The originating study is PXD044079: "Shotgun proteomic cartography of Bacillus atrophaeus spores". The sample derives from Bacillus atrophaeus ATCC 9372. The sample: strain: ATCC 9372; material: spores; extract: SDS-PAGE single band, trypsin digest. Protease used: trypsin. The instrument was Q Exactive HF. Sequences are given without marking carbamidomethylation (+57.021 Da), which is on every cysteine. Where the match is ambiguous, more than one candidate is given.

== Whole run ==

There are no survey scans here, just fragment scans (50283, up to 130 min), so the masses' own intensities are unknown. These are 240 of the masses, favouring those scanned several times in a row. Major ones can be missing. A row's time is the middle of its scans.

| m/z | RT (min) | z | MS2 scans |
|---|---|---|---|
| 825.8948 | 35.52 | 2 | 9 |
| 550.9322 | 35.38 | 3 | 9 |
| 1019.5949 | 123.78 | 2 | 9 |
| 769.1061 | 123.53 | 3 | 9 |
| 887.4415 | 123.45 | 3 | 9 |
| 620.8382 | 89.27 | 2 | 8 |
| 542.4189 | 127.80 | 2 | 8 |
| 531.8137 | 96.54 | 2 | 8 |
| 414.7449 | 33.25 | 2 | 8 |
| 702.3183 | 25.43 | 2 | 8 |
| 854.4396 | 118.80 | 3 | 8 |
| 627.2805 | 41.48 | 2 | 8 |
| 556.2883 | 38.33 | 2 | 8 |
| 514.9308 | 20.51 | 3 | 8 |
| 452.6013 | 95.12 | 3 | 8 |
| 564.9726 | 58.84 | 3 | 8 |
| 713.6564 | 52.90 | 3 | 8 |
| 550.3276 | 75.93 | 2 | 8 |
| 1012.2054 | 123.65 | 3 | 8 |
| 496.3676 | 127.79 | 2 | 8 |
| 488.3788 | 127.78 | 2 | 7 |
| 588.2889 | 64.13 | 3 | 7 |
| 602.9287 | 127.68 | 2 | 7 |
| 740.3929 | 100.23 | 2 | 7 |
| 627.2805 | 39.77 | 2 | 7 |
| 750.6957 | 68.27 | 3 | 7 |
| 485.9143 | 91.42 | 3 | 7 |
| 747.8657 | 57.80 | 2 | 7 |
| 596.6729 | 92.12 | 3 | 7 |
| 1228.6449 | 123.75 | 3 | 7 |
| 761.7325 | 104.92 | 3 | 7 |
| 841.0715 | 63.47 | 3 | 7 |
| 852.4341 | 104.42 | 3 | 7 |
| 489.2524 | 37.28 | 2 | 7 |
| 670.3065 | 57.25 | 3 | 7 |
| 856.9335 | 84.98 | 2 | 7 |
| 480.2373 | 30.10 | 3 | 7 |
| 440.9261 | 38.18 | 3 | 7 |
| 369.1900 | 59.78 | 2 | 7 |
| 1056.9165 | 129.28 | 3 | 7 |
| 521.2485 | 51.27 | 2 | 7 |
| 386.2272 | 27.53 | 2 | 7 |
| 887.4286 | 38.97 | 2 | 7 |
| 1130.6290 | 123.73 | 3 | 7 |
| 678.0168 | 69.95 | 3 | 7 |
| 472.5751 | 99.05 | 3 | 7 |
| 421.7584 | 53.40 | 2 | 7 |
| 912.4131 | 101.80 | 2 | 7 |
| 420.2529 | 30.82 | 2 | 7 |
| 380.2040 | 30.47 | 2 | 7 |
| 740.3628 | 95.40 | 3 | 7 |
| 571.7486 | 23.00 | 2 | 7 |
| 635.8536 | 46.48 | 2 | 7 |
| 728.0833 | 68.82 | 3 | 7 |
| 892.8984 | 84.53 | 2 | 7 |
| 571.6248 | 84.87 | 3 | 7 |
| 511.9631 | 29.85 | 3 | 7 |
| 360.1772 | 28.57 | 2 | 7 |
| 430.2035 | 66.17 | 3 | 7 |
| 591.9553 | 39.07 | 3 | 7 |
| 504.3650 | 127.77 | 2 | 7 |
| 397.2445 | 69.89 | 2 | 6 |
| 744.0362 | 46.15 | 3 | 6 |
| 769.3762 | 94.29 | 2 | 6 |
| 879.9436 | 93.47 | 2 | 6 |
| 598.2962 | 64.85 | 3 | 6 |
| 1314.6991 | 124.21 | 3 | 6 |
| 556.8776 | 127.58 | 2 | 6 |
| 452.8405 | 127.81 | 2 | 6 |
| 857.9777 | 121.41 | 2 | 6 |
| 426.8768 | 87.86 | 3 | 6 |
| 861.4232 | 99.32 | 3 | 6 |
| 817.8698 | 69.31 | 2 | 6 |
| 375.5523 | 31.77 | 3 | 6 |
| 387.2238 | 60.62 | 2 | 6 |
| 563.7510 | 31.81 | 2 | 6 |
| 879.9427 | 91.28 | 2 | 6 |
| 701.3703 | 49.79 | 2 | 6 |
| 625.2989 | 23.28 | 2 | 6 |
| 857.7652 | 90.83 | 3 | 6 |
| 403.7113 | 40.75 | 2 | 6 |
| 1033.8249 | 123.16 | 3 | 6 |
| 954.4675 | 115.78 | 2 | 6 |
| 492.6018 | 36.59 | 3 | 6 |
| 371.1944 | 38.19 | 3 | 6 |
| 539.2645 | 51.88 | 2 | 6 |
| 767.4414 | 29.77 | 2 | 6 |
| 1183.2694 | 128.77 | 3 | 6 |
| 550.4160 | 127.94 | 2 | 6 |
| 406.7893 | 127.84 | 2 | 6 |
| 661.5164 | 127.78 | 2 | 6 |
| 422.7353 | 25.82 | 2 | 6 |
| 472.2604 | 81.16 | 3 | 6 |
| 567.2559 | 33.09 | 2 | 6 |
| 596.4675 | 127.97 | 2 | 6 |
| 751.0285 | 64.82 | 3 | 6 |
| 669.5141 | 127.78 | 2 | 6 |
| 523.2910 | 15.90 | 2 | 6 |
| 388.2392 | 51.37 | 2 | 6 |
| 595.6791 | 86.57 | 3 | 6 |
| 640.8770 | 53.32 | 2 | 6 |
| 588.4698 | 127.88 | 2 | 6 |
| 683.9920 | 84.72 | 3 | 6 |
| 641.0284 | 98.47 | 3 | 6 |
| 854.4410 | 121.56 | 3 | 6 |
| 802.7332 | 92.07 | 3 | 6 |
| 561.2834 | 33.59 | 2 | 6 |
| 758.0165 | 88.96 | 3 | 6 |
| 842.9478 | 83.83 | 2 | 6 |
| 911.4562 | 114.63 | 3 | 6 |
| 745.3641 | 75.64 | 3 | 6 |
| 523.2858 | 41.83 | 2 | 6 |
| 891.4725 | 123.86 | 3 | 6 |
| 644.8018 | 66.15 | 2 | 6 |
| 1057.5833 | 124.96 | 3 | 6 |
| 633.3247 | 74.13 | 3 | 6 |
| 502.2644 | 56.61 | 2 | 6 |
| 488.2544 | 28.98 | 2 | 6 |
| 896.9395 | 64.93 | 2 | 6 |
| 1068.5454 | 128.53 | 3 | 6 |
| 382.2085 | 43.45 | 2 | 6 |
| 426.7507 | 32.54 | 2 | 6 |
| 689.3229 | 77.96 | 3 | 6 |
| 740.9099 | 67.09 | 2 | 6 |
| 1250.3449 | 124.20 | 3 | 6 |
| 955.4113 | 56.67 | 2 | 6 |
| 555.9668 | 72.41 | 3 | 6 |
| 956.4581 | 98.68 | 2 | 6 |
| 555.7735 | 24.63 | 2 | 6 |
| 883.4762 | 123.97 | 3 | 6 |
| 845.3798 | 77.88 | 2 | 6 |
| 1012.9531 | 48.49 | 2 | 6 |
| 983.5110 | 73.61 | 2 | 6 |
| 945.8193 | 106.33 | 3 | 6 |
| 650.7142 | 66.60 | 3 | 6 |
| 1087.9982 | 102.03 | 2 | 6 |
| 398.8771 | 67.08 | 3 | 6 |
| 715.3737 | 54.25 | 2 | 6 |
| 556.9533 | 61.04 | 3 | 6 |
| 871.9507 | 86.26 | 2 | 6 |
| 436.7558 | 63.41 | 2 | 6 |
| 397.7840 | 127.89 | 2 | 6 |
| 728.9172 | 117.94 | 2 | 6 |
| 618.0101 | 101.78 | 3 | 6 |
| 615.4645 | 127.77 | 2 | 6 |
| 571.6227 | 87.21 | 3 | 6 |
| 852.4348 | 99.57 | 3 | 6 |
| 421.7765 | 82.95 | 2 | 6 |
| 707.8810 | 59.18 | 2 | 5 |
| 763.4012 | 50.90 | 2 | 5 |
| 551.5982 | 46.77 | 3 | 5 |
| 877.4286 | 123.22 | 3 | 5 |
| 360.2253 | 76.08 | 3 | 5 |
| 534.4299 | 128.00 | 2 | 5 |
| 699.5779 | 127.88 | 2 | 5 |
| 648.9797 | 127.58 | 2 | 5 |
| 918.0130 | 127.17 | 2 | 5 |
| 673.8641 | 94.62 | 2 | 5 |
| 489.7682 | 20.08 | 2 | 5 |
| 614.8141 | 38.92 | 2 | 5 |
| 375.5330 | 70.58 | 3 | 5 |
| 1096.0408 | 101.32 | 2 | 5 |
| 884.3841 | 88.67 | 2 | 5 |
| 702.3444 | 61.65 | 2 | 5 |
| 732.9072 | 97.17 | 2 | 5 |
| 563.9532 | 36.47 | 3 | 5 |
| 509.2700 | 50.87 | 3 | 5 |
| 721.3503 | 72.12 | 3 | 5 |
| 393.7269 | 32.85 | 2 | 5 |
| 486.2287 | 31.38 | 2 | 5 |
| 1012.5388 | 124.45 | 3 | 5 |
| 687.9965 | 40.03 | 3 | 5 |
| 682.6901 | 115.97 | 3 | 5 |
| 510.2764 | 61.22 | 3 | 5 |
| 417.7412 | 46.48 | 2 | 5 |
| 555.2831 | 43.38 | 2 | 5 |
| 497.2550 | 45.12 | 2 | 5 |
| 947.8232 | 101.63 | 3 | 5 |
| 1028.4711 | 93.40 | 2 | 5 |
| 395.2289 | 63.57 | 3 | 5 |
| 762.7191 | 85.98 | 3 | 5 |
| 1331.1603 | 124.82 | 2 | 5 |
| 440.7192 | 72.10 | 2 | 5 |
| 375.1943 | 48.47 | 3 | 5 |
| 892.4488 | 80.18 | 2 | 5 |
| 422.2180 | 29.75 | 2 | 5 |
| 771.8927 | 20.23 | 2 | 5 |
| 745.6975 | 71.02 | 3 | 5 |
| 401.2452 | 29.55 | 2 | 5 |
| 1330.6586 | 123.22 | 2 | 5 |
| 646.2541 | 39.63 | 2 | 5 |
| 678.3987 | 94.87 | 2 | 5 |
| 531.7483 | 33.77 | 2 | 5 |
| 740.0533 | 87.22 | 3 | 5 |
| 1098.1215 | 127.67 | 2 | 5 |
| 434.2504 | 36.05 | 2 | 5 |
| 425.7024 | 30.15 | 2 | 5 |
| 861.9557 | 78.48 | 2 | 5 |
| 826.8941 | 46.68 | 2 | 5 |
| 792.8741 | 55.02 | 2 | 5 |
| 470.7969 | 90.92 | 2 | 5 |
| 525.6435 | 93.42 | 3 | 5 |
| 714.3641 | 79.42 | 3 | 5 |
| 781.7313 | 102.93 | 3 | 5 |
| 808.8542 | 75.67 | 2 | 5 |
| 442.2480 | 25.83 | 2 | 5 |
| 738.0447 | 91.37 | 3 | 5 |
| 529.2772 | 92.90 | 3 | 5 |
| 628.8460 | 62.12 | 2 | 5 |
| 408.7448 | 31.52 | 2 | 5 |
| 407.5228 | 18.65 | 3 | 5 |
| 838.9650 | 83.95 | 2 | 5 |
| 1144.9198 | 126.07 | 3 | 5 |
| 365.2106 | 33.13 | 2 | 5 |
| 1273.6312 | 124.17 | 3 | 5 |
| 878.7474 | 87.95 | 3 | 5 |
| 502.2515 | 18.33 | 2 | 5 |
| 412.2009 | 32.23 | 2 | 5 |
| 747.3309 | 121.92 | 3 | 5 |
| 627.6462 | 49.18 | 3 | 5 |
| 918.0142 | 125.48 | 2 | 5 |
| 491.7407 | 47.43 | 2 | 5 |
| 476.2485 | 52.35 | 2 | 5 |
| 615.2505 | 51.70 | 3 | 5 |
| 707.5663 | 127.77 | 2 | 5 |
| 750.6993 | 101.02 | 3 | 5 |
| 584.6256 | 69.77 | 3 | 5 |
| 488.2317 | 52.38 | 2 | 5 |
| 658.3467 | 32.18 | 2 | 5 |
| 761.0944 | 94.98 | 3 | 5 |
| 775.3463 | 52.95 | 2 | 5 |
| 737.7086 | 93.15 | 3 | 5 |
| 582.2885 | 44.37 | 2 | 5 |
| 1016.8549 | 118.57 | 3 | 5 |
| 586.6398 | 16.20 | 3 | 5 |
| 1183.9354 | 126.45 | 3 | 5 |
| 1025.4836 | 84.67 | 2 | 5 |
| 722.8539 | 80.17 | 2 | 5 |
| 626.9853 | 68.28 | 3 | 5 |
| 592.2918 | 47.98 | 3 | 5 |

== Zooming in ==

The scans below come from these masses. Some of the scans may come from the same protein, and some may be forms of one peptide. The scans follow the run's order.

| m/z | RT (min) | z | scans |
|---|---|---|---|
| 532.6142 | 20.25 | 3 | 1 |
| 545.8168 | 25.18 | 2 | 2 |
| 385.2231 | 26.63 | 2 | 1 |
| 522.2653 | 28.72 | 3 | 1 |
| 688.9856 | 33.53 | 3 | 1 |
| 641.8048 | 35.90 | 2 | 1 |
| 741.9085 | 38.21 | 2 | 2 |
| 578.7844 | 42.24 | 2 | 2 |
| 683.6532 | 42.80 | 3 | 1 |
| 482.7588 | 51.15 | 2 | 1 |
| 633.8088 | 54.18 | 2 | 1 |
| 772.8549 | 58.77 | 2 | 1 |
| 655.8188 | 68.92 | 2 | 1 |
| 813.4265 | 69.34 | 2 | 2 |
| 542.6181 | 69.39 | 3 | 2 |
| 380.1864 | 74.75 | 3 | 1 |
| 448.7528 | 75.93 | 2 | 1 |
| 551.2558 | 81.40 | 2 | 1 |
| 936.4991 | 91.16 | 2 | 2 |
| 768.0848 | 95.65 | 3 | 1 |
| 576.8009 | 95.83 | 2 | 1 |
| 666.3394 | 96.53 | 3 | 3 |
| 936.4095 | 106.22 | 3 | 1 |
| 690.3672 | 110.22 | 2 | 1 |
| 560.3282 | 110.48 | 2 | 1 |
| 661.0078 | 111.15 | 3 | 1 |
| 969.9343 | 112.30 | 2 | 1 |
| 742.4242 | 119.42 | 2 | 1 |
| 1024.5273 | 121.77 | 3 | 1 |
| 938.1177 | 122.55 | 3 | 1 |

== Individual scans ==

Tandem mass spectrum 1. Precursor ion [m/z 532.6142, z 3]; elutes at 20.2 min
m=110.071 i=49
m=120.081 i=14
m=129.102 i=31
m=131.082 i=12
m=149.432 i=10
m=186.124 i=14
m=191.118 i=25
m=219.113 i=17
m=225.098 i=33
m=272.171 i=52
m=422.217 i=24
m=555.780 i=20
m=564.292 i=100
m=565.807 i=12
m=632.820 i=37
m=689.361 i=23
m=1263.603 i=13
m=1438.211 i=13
Ranking:
#1 AFIHPSERKEEPR (high)
Fragment assignments: y2 at 272.171, y9 2+ at 564.292, y10 2+ at 632.820, y10 3+ at 422.217, y11 2+ at 689.361, b2 at 219.113, y9-NH3 2+ at 555.780, a2 at 191.118, H immonium at 110.071, F immonium at 120.081

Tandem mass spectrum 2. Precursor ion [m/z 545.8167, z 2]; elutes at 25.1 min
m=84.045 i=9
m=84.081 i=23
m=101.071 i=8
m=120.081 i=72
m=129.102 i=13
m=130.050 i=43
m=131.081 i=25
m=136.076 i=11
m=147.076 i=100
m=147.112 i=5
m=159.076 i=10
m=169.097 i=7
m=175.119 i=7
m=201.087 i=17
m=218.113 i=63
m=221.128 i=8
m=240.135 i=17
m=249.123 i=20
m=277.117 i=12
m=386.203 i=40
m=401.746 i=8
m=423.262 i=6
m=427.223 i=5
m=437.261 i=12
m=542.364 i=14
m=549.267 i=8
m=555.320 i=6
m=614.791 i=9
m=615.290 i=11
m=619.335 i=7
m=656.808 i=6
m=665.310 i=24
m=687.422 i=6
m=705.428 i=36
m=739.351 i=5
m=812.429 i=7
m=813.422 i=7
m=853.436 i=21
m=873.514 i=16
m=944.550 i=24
Ranking:
#1 KKVSVYPAAQ (very high)
Fragment assignments: y1 at 147.076, y2 at 218.113, y4 at 386.203, y5 at 549.267, b5 at 542.364, b6 at 705.428, b7 2+ at 401.746, b8 at 873.514, b8 2+ at 437.261, b9 at 944.550, y1-NH3 at 130.050, y2-NH3 at 201.087, b6-H2O at 687.422, internal PA at 169.097, internal PAA at 240.135, Q-NH3 immonium at 84.045, K-NH3 immonium at 84.081, Q immonium at 101.071, Y immonium at 136.076

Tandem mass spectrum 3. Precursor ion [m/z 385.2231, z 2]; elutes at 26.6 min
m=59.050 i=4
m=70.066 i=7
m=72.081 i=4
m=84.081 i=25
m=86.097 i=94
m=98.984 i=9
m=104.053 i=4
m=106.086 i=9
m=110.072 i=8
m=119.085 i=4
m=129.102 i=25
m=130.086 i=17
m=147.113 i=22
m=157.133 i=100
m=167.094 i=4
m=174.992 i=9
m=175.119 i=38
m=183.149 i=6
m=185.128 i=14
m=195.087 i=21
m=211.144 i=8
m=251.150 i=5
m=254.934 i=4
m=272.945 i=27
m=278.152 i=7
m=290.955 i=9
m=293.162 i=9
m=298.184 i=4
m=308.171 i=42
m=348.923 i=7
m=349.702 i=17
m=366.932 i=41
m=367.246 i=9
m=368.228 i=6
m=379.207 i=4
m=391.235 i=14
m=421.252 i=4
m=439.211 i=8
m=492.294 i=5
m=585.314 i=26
Ranking:
#1 ALGHLMK (very high)
Fragment assignments: y1 at 147.113, y2 at 278.152, y3 at 391.235, y5 at 585.314, y5 2+ at 293.162, y6 2+ at 349.702, b2 at 185.128, b4 at 379.207, b5 at 492.294, y1-H2O at 129.102, y1-NH3 at 130.086, a2 at 157.133, internal GH-CO at 167.094, internal GH at 195.087, internal HL at 251.150, internal LGH at 308.171, internal LGHL at 421.252, internal GHLM at 439.211, K-NH3 immonium at 84.081, L/I immonium at 86.097, M immonium at 104.053, H immonium at 110.072

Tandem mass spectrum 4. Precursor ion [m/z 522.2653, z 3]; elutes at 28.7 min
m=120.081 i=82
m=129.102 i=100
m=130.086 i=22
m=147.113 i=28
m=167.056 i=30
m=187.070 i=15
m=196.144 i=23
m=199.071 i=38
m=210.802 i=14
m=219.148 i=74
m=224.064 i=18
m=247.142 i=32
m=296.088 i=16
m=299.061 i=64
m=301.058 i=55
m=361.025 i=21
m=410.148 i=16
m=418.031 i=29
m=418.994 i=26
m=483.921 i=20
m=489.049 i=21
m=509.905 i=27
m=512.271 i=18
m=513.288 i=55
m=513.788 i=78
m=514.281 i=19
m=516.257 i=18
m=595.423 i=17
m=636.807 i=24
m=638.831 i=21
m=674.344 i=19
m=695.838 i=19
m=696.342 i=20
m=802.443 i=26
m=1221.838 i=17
Ranking: unknown

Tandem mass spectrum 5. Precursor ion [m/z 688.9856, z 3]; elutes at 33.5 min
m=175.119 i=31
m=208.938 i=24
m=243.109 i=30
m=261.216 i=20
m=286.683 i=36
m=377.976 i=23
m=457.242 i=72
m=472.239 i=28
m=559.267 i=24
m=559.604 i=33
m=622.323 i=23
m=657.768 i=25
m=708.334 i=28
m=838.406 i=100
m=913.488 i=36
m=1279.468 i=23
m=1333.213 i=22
Ranking:
#1 NGAM[Oxidation]PYGDKSDPEDIRQR (high)
Fragment assignments: y1 at 175.119, y4 2+ at 286.683, y7 at 913.488, y7 2+ at 457.242, y10 2+ at 622.323, y12 2+ at 708.334, y14 2+ at 838.406, b3 at 243.109

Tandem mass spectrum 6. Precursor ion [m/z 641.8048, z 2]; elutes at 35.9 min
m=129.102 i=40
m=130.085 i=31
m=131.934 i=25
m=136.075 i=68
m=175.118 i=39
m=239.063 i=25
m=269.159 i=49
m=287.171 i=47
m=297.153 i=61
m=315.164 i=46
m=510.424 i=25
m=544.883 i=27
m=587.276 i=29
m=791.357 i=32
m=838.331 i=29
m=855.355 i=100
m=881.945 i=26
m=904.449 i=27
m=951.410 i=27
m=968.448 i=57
Ranking:
#1 GGSIINTSSM[Oxidation]SGR (high)
Fragment assignments: y1 at 175.118, y8 at 855.355, y9 at 968.448, b4 at 315.164, y8-NH3 at 838.331, y9-CH4SO at 904.449, y9-NH3 at 951.410, b4-H2O at 297.153, a4 at 287.171

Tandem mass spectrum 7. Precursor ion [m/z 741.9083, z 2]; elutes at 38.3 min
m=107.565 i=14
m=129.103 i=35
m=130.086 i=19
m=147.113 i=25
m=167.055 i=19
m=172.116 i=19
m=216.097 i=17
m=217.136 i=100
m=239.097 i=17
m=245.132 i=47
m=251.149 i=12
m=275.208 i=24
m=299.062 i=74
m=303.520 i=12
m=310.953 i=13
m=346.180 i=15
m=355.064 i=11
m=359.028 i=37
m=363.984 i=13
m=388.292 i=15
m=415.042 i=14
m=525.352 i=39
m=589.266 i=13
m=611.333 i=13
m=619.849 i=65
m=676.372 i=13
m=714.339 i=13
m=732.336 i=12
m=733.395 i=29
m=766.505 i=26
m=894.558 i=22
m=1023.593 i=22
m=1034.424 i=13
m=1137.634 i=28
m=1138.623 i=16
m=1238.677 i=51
Ranking:
#1 MLTNEQLQHLKK (very high)
Fragment assignments: y1 at 147.113, y2 at 275.208, y3 at 388.292, y4 at 525.352, y7 at 894.558, y8 at 1023.593, y9 at 1137.634, y10 at 1238.677, y10 2+ at 619.849, b2 at 245.132, b3 at 346.180, b5 at 589.266, y1-H2O at 129.103, y1-NH3 at 130.086, y10-NH3 2+ at 611.333, a2 at 217.136, p-NH3 2+ at 733.395, internal TN at 216.097, internal HL at 251.149

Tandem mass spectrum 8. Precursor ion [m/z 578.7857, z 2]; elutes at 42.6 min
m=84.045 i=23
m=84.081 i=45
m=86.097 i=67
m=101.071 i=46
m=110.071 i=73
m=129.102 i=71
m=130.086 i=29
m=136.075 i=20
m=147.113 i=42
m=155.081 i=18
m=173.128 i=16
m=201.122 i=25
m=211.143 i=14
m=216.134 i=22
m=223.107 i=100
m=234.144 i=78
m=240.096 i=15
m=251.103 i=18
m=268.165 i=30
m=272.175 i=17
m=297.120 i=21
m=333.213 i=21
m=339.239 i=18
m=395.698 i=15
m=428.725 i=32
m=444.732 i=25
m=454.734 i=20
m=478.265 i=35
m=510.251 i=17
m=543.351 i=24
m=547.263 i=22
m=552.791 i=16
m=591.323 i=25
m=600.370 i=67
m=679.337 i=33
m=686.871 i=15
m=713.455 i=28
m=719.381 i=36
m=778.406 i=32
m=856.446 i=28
Ranking:
#1 SYQVSNPAYK (very high)
Fragment assignments: y1 at 147.113, y4 at 478.265, y6 at 679.337, y7 at 778.406, b2 at 251.103, y1-H2O at 129.102, y1-NH3 at 130.086, y8-H2O 2+ at 444.732, a2 at 223.107, Q-NH3 immonium at 84.045, K-NH3 immonium at 84.081, Q immonium at 101.071, Y immonium at 136.075

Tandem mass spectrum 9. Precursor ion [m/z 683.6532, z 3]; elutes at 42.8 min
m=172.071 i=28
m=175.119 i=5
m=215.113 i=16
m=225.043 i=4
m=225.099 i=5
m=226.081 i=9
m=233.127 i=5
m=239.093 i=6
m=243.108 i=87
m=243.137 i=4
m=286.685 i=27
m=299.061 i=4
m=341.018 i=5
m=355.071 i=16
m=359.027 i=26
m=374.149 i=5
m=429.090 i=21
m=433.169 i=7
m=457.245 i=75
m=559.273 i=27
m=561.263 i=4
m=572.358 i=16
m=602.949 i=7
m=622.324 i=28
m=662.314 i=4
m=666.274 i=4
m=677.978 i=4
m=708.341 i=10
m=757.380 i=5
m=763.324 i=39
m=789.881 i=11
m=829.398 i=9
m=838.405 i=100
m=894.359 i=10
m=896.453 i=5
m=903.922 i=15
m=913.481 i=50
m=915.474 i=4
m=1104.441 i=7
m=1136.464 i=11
Compared with scan 5, this peptide measures about 16.00 Da lighter. The peaks in common include that scan's b3, y1, y4 2+, y7, y7 2+, y10 2+, y12 2+ and y14 2+.
Ranking:
#1 NGAMPYGDKSDPEDIRQR (very high)
Fragment assignments: y1 at 175.119, y4 at 572.358, y4 2+ at 286.685, y7 at 913.481, y7 2+ at 457.245, y10 2+ at 622.324, y12 2+ at 708.341, y13 2+ at 789.881, y14 2+ at 838.405, y15 2+ at 903.922, y15 3+ at 602.949, b2 at 172.071, b3 at 243.108, b4 at 374.149, b11 at 1136.464, y7-NH3 at 896.453, y14-H2O 2+ at 829.398, b3-H2O at 225.099, b3-NH3 at 226.081, a3 at 215.113, p-NH3 3+ at 677.978, internal PYGD at 433.169, internal PYGDK at 561.263

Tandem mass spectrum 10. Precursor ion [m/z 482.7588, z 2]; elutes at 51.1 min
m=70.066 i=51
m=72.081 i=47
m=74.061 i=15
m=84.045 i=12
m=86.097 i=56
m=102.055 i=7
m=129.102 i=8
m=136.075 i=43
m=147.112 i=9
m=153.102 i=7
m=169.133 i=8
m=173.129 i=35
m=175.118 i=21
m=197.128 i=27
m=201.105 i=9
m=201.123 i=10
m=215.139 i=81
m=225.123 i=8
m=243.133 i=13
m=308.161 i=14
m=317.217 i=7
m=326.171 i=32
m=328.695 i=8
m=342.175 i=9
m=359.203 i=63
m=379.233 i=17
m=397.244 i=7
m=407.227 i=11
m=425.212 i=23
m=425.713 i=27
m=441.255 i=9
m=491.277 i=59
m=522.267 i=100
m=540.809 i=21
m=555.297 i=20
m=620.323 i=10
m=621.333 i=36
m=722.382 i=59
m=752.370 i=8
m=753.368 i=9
Ranking:
#1 EITVYPSR (very high)
Fragment assignments: y1 at 175.118, y3 at 359.203, y4 at 522.267, y5 at 621.333, y6 at 722.382, b2 at 243.133, y3-NH3 at 342.175, b2-H2O at 225.123, b3-H2O at 326.171, a1 at 102.055, a2 at 215.139, internal TV-CO at 173.129, internal TV at 201.123, P immonium at 70.066, V immonium at 72.081, T immonium at 74.061, E-H2O immonium at 84.045, L/I immonium at 86.097, Y immonium at 136.075

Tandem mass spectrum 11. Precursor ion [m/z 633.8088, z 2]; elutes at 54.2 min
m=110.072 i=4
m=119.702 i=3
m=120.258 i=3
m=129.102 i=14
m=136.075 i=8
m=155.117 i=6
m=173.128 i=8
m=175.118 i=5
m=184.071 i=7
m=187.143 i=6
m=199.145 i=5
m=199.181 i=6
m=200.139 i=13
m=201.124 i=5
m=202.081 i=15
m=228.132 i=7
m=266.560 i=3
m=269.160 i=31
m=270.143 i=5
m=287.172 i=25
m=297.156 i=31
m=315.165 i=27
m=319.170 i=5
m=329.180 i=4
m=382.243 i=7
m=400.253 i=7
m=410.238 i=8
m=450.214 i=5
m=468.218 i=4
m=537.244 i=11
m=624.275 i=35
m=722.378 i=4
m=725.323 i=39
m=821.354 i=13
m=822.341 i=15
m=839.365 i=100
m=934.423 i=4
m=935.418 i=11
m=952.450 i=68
Relative to scan 6, this peptide measures about 15.99 Da lighter. The peaks in common include scan 6's b4 and y1. Moved by the same mass: that scan's y8 to 839.365, y9 to 952.450.
Ranking:
#1 GGSIINTSSMSGR (very high)
Fragment assignments: y1 at 175.118, y3 at 319.170, y4 at 450.214, y5 at 537.244, y6 at 624.275, y7 at 725.323, y8 at 839.365, y9 at 952.450, b3 at 202.081, b4 at 315.165, y8-H2O at 821.354, y8-NH3 at 822.341, y9-NH3 at 935.418, y9-NH3 2+ at 468.218, b3-H2O at 184.071, b4-H2O at 297.156, b5-H2O at 410.238, a4 at 287.172, internal SI-CO at 173.128, internal IN-CO at 200.139, internal SI at 201.124, internal IN at 228.132, internal INT at 329.180

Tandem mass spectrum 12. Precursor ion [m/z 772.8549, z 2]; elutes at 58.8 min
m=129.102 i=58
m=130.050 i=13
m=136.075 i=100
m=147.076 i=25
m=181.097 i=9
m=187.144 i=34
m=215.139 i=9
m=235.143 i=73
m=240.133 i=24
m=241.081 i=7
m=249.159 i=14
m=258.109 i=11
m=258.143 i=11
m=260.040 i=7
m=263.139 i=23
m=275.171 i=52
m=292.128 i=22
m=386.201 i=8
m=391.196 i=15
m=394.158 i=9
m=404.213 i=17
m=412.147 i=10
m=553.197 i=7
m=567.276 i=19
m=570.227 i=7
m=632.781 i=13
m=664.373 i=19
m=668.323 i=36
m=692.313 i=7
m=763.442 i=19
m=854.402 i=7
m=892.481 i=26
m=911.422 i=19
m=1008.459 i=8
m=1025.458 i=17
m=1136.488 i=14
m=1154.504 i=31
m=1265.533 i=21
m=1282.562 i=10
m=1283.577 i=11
Ranking:
#1 VYQENGWTYEKQ (very high)
Fragment assignments: y1 at 147.076, y2 at 275.171, y3 at 404.213, y4 at 567.276, y5 at 668.323, y6 at 854.402, y7 at 911.422, y8 at 1025.458, y9 at 1154.504, y10 at 1282.562, b2 at 263.139, b3 at 391.196, y1-NH3 at 130.050, y2-NH3 at 258.143, y3-H2O at 386.201, y9-H2O at 1136.488, y10-NH3 at 1265.533, y10-H2O 2+ at 632.781, a2 at 235.143, internal QE at 258.109, internal YQ at 292.128, internal TYE at 394.158, Y immonium at 136.075

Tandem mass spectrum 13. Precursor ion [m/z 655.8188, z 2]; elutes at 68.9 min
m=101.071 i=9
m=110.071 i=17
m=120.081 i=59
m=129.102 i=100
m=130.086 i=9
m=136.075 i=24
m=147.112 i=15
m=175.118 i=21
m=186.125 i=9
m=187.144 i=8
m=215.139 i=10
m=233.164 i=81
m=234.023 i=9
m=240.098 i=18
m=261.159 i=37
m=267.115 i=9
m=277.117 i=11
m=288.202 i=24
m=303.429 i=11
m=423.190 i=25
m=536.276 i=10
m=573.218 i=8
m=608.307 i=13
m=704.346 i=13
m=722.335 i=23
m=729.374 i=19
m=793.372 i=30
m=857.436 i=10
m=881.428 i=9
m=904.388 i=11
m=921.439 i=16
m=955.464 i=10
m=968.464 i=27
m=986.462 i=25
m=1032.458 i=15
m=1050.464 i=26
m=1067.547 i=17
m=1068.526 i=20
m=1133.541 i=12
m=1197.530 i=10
Ranking:
#1 IFEQADALM[Oxidation]EK (very high)
Fragment assignments: y1 at 147.112, y3 at 423.190, y4 at 536.276, y6 at 722.335, y7 at 793.372, y8 at 921.439, y9 at 1050.464, y10 at 1197.530, b2 at 261.159, y1-H2O at 129.102, y1-NH3 at 130.086, y7-CH4SO at 729.374, y8-CH4SO at 857.436, y9-H2O at 1032.458, y10-CH4SO at 1133.541, a2 at 233.164, internal FE at 277.117, Q immonium at 101.071, F immonium at 120.081

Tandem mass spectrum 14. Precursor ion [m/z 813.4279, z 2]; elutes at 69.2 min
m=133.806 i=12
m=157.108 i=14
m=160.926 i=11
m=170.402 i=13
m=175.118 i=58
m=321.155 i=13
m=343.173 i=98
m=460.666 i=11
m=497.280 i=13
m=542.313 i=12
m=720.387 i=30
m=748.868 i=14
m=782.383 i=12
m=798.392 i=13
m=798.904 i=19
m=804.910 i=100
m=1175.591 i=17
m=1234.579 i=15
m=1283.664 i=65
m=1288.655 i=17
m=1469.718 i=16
Ranking:
#1 RADGQFVSGGSILYR (high)
Fragment assignments: y1 at 175.118, y12 at 1283.664, y14 at 1469.718, b3 at 343.173, b12 at 1175.591, b13 at 1288.655, y1-H2O at 157.108, y2-NH3 at 321.155, p-NH3 2+ at 804.910

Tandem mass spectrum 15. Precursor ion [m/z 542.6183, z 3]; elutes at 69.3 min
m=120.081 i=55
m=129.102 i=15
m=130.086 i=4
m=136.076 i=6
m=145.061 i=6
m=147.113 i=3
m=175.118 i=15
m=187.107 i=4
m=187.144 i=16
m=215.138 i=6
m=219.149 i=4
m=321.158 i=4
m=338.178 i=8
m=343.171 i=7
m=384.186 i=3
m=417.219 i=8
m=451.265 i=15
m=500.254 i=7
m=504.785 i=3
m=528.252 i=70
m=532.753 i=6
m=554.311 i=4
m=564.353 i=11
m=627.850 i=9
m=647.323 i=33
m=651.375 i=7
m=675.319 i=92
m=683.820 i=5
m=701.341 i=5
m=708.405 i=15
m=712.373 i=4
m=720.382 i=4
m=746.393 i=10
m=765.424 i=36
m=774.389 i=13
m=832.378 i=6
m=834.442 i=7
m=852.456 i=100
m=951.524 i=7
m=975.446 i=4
Ranking:
#1 RADGQFVSGGSILYR (very high)
Fragment assignments: y1 at 175.118, y2 at 338.178, y3 at 451.265, y4 at 564.353, y5 at 651.375, y6 at 708.405, y7 at 765.424, y8 at 852.456, y9 at 951.524, b3 at 343.171, b5 at 528.252, b6 at 675.319, b7 at 774.389, y2-NH3 at 321.158, y8-H2O at 834.442, a5 at 500.254, a6 at 647.323, a7 at 746.393, internal SG at 145.061, internal VS at 187.107, F immonium at 120.081, Y immonium at 136.076

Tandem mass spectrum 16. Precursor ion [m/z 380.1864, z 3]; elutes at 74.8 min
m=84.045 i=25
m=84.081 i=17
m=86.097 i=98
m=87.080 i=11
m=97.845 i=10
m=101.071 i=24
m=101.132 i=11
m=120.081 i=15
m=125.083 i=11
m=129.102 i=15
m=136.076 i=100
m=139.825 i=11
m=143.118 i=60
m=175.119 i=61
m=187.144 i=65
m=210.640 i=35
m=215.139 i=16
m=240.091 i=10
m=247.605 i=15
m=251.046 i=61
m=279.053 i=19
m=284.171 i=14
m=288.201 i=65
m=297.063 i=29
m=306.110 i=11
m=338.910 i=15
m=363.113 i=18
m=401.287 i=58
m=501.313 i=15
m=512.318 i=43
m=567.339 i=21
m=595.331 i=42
Ranking: no reliable match

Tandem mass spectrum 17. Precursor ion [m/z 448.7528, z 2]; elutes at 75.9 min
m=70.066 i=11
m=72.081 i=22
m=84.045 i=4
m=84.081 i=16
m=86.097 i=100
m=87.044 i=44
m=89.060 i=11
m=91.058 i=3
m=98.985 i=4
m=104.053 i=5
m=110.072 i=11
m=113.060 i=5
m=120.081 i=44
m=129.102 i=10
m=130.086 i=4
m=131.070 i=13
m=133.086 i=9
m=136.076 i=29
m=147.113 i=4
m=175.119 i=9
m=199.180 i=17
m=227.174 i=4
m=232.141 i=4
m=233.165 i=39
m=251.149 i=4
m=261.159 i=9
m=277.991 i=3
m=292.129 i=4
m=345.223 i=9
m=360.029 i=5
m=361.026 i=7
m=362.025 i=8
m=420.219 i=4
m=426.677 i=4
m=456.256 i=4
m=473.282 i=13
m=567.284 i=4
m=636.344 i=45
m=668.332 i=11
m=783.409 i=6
Ranking:
#1 LFYQLGR (very high)
Fragment assignments: y1 at 175.119, y2 at 232.141, y3 at 345.223, y4 at 473.282, y5 at 636.344, y6 at 783.409, b2 at 261.159, y4-NH3 at 456.256, a2 at 233.165, internal YQ at 292.129, Q-NH3 immonium at 84.045, L/I immonium at 86.097, F immonium at 120.081, Y immonium at 136.076

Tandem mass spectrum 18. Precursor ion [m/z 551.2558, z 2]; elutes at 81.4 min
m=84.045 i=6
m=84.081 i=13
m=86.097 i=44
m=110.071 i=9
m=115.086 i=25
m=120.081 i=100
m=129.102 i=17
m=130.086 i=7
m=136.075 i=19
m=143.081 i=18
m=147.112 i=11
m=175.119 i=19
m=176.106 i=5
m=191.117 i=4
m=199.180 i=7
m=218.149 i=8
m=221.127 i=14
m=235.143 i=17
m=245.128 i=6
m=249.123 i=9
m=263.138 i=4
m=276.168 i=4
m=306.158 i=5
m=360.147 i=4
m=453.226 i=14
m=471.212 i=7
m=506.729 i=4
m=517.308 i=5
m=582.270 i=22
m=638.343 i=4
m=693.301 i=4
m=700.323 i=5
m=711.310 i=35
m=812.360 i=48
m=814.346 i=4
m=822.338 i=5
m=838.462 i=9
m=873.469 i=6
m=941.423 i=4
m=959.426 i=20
Ranking:
#1 AAFTEEFMR (very high)
Fragment assignments: y1 at 175.119, y2 at 306.158, y3 at 453.226, y4 at 582.270, y5 at 711.310, y6 at 812.360, y7 at 959.426, b2 at 143.081, y5-H2O at 693.301, y7-H2O at 941.423, y7-H2O 2+ at 471.212, y8-H2O 2+ at 506.729, a2 at 115.086, internal FT-CO at 221.127, internal FT at 249.123, E-H2O immonium at 84.045, F immonium at 120.081

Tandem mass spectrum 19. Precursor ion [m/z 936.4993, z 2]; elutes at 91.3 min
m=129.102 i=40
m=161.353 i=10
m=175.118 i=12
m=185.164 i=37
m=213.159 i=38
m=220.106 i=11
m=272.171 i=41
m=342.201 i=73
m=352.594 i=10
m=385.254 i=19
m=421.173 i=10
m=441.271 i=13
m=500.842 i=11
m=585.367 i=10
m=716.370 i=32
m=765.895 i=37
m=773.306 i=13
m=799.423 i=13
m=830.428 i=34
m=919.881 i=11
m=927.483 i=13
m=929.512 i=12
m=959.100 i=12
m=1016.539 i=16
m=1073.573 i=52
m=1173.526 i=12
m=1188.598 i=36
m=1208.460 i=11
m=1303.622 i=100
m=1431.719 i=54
Ranking:
#1 VIEVKDDGSVNMSLLPR (very high)
Fragment assignments: y1 at 175.118, y2 at 272.171, y3 at 385.254, y5 at 585.367, y8 at 929.512, y9 at 1016.539, y10 at 1073.573, y11 at 1188.598, y12 at 1303.622, y13 at 1431.719, y13 2+ at 716.370, y14 2+ at 765.895, y15 2+ at 830.428, b2 at 213.159, b3 at 342.201, b4 at 441.271, b7 at 799.423, a2 at 185.164, p-H2O 2+ at 927.483

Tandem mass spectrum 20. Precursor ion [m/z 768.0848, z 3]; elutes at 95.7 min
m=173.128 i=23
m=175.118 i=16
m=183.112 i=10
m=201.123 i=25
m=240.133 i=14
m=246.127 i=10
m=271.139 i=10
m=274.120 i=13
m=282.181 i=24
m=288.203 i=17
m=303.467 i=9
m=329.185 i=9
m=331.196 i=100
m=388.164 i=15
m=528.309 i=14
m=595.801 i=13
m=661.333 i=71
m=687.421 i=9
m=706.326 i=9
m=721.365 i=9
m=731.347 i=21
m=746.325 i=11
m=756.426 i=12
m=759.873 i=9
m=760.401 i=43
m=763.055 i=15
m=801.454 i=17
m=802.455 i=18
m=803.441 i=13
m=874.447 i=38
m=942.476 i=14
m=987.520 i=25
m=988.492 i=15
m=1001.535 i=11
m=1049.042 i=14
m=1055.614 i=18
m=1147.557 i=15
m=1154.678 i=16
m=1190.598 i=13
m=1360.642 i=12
Ranking: unassigned

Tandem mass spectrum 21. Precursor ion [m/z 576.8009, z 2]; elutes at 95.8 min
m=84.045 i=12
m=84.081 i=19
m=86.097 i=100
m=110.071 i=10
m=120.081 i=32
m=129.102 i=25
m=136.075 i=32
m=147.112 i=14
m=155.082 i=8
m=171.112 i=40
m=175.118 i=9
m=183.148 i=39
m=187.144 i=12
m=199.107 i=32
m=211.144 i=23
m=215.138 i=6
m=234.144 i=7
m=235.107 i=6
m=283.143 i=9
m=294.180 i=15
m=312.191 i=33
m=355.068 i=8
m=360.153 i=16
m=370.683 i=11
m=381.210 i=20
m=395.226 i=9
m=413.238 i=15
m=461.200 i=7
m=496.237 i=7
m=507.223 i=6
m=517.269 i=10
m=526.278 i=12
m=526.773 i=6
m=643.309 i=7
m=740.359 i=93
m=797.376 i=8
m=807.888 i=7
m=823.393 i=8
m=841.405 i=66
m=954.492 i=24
Ranking:
#1 TPITPFDFSK (very high)
Fragment assignments: y1 at 147.112, y2 at 234.144, y3 at 381.210, y4 at 496.237, y5 at 643.309, y6 at 740.359, y6 2+ at 370.683, y7 at 841.405, y8 at 954.492, y9 2+ at 526.278, b2 at 199.107, b3 at 312.191, b4 at 413.238, y1-H2O at 129.102, y7-H2O at 823.393, y9-H2O 2+ at 517.269, b3-H2O at 294.180, b4-H2O at 395.226, a2 at 171.112, internal PI-CO at 183.148, internal IT-CO at 187.144, internal PI at 211.144, internal IT at 215.138, internal FS at 235.107, internal PFD at 360.153, internal TPFD at 461.200, internal PFDF at 507.223, K-NH3 immonium at 84.081, L/I immonium at 86.097, F immonium at 120.081

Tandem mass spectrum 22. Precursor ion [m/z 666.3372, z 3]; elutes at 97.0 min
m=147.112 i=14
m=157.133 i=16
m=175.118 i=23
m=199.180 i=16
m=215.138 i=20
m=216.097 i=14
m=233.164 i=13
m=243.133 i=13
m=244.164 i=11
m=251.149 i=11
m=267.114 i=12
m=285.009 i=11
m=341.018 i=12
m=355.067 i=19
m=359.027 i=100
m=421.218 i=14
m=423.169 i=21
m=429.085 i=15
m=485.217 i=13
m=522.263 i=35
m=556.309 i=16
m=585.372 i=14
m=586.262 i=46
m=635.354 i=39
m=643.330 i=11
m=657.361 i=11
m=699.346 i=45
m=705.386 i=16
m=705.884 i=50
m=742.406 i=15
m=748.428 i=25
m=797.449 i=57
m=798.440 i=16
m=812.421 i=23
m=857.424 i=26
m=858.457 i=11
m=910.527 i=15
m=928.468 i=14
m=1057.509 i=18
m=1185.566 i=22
Ranking:
#1 KQDALSVDAEQILTYM[Oxidation]R (very high)
Fragment assignments: y1 at 175.118, y3 at 485.217, y4 at 586.262, y5 at 699.346, y6 at 812.421, b5 at 556.309, b6 at 643.330, b7 at 742.406, b8 at 857.424, b9 at 928.468, b10 at 1057.509, b11 at 1185.566, y3-CH4SO at 421.218, y4-CH4SO at 522.263, y6-CH4SO at 748.428

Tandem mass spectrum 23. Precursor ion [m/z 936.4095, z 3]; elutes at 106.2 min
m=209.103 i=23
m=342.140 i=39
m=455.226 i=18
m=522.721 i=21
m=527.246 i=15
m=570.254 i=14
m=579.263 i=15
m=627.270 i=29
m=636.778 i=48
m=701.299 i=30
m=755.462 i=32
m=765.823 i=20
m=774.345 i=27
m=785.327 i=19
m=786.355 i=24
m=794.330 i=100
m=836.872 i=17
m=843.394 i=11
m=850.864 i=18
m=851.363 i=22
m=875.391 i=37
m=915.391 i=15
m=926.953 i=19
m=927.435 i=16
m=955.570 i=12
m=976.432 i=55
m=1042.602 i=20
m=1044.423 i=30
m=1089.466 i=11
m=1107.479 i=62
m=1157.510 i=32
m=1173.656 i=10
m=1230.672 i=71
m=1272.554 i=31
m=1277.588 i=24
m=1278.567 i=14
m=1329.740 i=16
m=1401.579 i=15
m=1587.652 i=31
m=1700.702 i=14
Ranking:
#1 AHERYEEELDEEGIMTTFGDLHAD (very high)
Fragment assignments: y3 at 342.140, y4 at 455.226, y5 at 570.254, y6 at 627.270, y7 at 774.345, y8 at 875.391, y9 at 976.432, y10 at 1107.479, y12 at 1277.588, b2 at 209.103, b6 at 786.355, b7 at 915.391, b8 at 1044.423, b8 2+ at 522.721, b9 at 1157.510, b9 2+ at 579.263, b10 at 1272.554, b10 2+ at 636.778, b11 at 1401.579, b11 2+ at 701.299, b12 2+ at 765.823, b13 at 1587.652, b13 2+ at 794.330, b14 2+ at 850.864, y10-H2O at 1089.466, b13-H2O 2+ at 785.327, b14 2+ isotope at 851.363

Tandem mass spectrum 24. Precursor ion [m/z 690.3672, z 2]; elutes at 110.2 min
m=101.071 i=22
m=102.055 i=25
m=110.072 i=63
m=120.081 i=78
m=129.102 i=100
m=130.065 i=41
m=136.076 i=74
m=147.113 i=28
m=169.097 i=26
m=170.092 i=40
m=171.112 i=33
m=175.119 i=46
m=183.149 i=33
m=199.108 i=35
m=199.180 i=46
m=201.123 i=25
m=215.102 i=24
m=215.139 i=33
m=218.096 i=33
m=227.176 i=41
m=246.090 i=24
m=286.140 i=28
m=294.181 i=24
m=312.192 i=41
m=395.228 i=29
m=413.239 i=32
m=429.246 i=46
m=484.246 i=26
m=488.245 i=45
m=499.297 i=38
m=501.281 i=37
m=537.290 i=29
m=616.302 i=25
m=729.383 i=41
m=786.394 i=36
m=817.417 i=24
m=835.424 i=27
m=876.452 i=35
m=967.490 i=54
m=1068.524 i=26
Relative to scan 21, the neutral mass is about 227.13 Da heavier. Shared peaks include scan 21's b2, b3 and b4. Moved by the same mass, divided by the ion's charge: that scan's y6 to 967.490 (y8 here), y6 2+ to 484.246 (y8 2+ here), y7 to 1068.524 (y9 here).
Ranking:
#1 TPITPFDFSKLN (high)
Fragment assignments: y8 at 967.490, y8 2+ at 484.246, y9 at 1068.524, b2 at 199.108, b3 at 312.192, b4 at 413.239, b3-H2O at 294.181, b4-H2O at 395.228, a2 at 171.112, F immonium at 120.081

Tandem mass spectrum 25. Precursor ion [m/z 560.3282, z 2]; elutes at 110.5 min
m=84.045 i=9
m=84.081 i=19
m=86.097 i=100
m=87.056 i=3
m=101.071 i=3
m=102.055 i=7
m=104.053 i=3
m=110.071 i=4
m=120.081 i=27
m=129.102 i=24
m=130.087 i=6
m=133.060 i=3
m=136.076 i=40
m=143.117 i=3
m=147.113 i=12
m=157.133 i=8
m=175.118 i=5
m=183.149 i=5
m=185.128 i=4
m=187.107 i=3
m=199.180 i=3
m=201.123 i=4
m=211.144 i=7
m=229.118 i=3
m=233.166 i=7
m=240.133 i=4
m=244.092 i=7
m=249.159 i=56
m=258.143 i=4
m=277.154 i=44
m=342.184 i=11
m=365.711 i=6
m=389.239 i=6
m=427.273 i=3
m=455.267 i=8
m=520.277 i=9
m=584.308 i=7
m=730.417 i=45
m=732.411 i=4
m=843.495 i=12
Ranking:
#1 YLIPLMLEK (very high)
Fragment assignments: y1 at 147.113, y3 at 389.239, y4 at 520.277, y6 at 730.417, y6 2+ at 365.711, y7 at 843.495, b2 at 277.154, y1-H2O at 129.102, y1-NH3 at 130.087, y2-H2O at 258.143, a2 at 249.159, internal IP-CO at 183.149, internal IP at 211.144, internal PLM at 342.184, internal IPLM at 455.267, internal PLMLE at 584.308, E-H2O immonium at 84.045, K-NH3 immonium at 84.081, L/I immonium at 86.097, E immonium at 102.055, M immonium at 104.053, Y immonium at 136.076

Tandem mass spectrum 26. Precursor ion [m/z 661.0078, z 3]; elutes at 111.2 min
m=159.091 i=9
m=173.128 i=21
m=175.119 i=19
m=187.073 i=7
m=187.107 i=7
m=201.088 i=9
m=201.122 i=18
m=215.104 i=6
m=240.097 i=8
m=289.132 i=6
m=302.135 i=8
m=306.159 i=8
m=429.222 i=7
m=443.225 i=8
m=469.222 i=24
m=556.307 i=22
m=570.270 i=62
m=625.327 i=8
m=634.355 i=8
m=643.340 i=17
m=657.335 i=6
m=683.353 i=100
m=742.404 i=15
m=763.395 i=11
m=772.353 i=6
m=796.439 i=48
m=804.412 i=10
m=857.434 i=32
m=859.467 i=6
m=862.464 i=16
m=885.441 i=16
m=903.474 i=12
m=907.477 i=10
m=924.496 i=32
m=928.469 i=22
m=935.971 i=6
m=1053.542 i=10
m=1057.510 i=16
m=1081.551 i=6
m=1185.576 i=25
Relative to scan 22, the neutral mass is about 15.99 Da lighter. Recurring here: scan 22's b5, b6, b7, b8, b9, b10, b11 and y1. Shifted by that mass: scan 22's y3 to 469.222, y4 to 570.270, y5 to 683.353, y6 to 796.439.
Ranking:
#1 KQDALSVDAEQILTYMR (very high)
Fragment assignments: y1 at 175.119, y2 at 306.159, y3 at 469.222, y4 at 570.270, y5 at 683.353, y6 at 796.439, y7 at 924.496, y8 at 1053.542, b4 at 443.225, b5 at 556.307, b6 at 643.340, b7 at 742.404, b8 at 857.434, b8 2+ at 429.222, b9 at 928.469, b10 at 1057.510, b11 at 1185.576, y2-NH3 at 289.132, y7-NH3 at 907.477, b6-H2O at 625.327, internal LS-CO at 173.128, internal DA at 187.073, internal SV at 187.107, internal AE at 201.088, internal LS at 201.122, internal VD at 215.104, internal SVD at 302.135

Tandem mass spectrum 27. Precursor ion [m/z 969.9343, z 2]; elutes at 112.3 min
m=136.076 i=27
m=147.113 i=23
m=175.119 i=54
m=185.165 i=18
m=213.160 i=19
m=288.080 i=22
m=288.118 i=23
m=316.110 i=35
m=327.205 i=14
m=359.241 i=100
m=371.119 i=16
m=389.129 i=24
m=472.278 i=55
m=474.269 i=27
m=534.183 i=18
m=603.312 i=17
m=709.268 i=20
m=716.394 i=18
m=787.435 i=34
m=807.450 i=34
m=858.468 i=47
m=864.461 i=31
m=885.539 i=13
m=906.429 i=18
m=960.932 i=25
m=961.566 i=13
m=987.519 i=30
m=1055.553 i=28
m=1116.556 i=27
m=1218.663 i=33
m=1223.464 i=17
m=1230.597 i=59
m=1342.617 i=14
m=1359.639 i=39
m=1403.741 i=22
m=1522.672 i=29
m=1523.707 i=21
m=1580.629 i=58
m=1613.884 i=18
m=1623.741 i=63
Ranking: no peptide assigned

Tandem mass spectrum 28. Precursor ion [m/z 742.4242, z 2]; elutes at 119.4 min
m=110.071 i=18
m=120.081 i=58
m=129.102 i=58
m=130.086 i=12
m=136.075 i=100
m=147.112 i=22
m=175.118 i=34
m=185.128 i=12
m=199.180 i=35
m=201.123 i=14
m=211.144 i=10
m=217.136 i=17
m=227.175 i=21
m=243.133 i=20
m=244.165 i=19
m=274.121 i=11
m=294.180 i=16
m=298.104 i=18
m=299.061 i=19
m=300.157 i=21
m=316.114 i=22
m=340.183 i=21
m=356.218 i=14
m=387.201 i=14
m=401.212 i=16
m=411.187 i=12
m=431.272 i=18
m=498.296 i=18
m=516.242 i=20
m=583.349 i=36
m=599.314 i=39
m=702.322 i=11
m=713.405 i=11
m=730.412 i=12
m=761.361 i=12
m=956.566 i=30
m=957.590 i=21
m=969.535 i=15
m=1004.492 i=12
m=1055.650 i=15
Ranking:
#1 EADLVFLLPLEPK (very high)
Fragment assignments: y1 at 147.112, y2 at 244.165, y5 at 583.349, y9 at 1055.650, b3 at 316.114, y1-H2O at 129.102, y1-NH3 at 130.086, b3-H2O at 298.104, b4-H2O at 411.187, internal ADL at 300.157, F immonium at 120.081

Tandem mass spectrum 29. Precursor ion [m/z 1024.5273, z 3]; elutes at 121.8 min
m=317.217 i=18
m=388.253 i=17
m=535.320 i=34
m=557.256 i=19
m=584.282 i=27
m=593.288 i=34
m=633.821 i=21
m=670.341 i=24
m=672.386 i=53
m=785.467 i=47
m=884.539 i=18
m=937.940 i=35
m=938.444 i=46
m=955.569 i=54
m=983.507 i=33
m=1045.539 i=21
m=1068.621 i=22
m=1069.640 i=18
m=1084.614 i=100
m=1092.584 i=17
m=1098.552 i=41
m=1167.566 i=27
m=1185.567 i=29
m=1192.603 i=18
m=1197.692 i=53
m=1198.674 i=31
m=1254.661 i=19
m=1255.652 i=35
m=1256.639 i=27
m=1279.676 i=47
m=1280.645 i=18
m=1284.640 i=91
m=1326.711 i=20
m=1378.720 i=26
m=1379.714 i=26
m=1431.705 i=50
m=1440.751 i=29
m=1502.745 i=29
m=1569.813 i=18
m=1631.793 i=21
Ranking:
#1 ADLLDREAVDSVFAENEIEAVIHFAGLK (very high)
Fragment assignments: y3 at 317.217, y4 at 388.253, y5 at 535.320, y6 at 672.386, y7 at 785.467, y8 at 884.539, y9 at 955.569, y10 at 1084.614, y11 at 1197.692, y14 at 1569.813, b9 at 983.507, b10 at 1098.552, b11 at 1185.567, b11 2+ at 593.288, b12 at 1284.640, b13 at 1431.705, b14 at 1502.745, b15 at 1631.793, b17 2+ at 937.940, b11-H2O at 1167.566, b11-H2O 2+ at 584.282, b12-H2O 2+ at 633.821, a12 at 1256.639, b17 2+ isotope at 938.444

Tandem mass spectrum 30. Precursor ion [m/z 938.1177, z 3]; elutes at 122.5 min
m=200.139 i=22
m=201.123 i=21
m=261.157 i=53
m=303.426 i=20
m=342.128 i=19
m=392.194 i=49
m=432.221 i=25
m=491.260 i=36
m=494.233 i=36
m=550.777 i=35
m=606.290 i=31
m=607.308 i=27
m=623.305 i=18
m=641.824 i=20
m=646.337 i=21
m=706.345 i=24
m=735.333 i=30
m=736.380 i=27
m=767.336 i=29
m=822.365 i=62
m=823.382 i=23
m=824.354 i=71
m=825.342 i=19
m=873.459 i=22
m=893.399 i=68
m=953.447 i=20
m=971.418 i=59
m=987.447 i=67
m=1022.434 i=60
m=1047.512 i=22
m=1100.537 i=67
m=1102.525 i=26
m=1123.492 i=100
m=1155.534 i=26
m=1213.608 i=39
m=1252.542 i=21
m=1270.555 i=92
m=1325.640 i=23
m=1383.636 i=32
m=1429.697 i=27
Ranking:
#1 MFAKPAPEDIISELFTEASEDVMNK (very high)
Fragment assignments: y2 at 261.157, y3 at 392.194, y4 at 491.260, y5 at 606.290, y6 at 735.333, y7 at 822.365, y8 at 893.399, y9 at 1022.434, y10 at 1123.492, y11 at 1270.555, y12 at 1383.636, b6 at 646.337, b9 at 987.447, b9 2+ at 494.233, b10 at 1100.537, b10 2+ at 550.777, b11 at 1213.608, b11 2+ at 607.308, b13 at 1429.697, y11-H2O at 1252.542, b12-H2O 2+ at 641.824, b13-H2O 2+ at 706.345, internal AK at 200.139, internal IS at 201.123, internal PED at 342.128, internal PAPEDI at 623.305

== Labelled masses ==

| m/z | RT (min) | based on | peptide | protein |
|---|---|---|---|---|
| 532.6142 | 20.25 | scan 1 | AFIHPSERKEEPR | RNA-binding protein (A0ABM5LUR0) |
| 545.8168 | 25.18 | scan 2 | KKVSVYPAAQ | rpmA |
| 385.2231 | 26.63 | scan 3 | ALGHLMK | RNA-binding protein (A0ABM5LUR0) |
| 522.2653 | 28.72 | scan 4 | unknown | - |
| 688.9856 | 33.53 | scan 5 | NGAM[Oxidation]PYGDKSDPEDIRQR | RNA-binding protein (A0ABM5LUR0) |
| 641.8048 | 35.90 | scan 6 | GGSIINTSSM[Oxidation]SGR | Short chain dehydrogenase (A0ABM5M2U9) |
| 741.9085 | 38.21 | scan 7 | MLTNEQLQHLKK | Zinc finger DksA/TraR C4-type domain-containing protein (A0ABN3ZFH5) |
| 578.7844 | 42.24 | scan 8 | SYQVSNPAYK | YerI (A0ABN3ZAE1) |
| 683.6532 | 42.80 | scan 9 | NGAMPYGDKSDPEDIRQR | RNA-binding protein (A0ABM5LUR0) |
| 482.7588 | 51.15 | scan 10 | EITVYPSR | Zinc finger DksA/TraR C4-type domain-containing protein (A0ABN3ZFH5) |
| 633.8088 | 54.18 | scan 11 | GGSIINTSSMSGR | Short chain dehydrogenase (A0ABM5M2U9) |
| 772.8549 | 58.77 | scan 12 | VYQENGWTYEKQ | RNA-binding protein (A0ABM5LUR0) |
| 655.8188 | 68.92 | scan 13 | IFEQADALM[Oxidation]EK | YerI (A0ABN3ZAE1) |
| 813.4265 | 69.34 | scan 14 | RADGQFVSGGSILYR | rpmA |
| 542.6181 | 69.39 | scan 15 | RADGQFVSGGSILYR | rpmA |
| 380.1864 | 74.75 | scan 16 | unknown | - |
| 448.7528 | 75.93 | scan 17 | LFYQLGR | YerI (A0ABN3ZAE1) |
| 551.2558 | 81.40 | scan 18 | AAFTEEFMR | YerI (A0ABN3ZAE1) |
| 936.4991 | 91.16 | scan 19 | VIEVKDDGSVNMSLLPR | RNA-binding protein (A0ABM5LUR0) |
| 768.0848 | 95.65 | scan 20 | unknown | - |
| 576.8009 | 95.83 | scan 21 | TPITPFDFSK | YerI (A0ABN3ZAE1) |
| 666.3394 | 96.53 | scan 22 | KQDALSVDAEQILTYM[Oxidation]R | RNA-binding protein (A0ABM5LUR0) |
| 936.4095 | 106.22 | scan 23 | AHERYEEELDEEGIMTTFGDLHAD | Zinc finger DksA/TraR C4-type domain-containing protein (A0ABN3ZFH5) |
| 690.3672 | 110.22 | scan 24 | TPITPFDFSKLN | YerI (A0ABN3ZAE1) |
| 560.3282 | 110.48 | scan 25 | YLIPLMLEK | Short chain dehydrogenase (A0ABM5M2U9) |
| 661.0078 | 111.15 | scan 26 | KQDALSVDAEQILTYMR | RNA-binding protein (A0ABM5LUR0) |
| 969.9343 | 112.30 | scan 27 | unknown | - |
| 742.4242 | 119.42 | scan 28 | EADLVFLLPLEPK | ABC transporter membrane protein (A0ABM5LUI9) |
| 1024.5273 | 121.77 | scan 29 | ADLLDREAVDSVFAENEIEAVIHFAGLK | UDP-glucose 4-epimerase (A0ABM5M313) |
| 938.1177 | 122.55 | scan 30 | MFAKPAPEDIISELFTEASEDVMNK | RNA-binding protein (A0ABM5LUR0) |

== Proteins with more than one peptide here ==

- Scans 1, 3, 5, 9, 12, 19, 22, 26 and 30: 7 peptides of RNA-binding protein (BATR1942_03150, A0ABM5LUR0). These scans cover residues 128-152, 176-188, 197-230, 233-250, 261-267 and 271-282 of its 282 residues.
- Scans 2, 14 and 15: 2 peptides of Large ribosomal subunit protein bL27 (rpmA, A0ABM5LZX3). These scans cover residues 33-47 and 85-94 of its 94 residues.
- Scans 6, 11 and 25: 2 peptides of Short chain dehydrogenase (BATR1942_17935, A0ABM5M2U9). These scans cover residues 125-146 of its 273 residues.
- Scans 7, 10 and 23: 3 peptides of Zinc finger DksA/TraR C4-type domain-containing protein (BATR1942_13230, A0ABN3ZFH5). These scans cover residues 1-12 and 208-239 of its 239 residues.
- Scans 8, 13, 17, 18, 21 and 24: 6 peptides of YerI (BATR1942_00855, A0ABN3ZAE1). These scans cover residues 126-132, 143-152, 175-185, 251-259 and 322-333 of its 333 residues.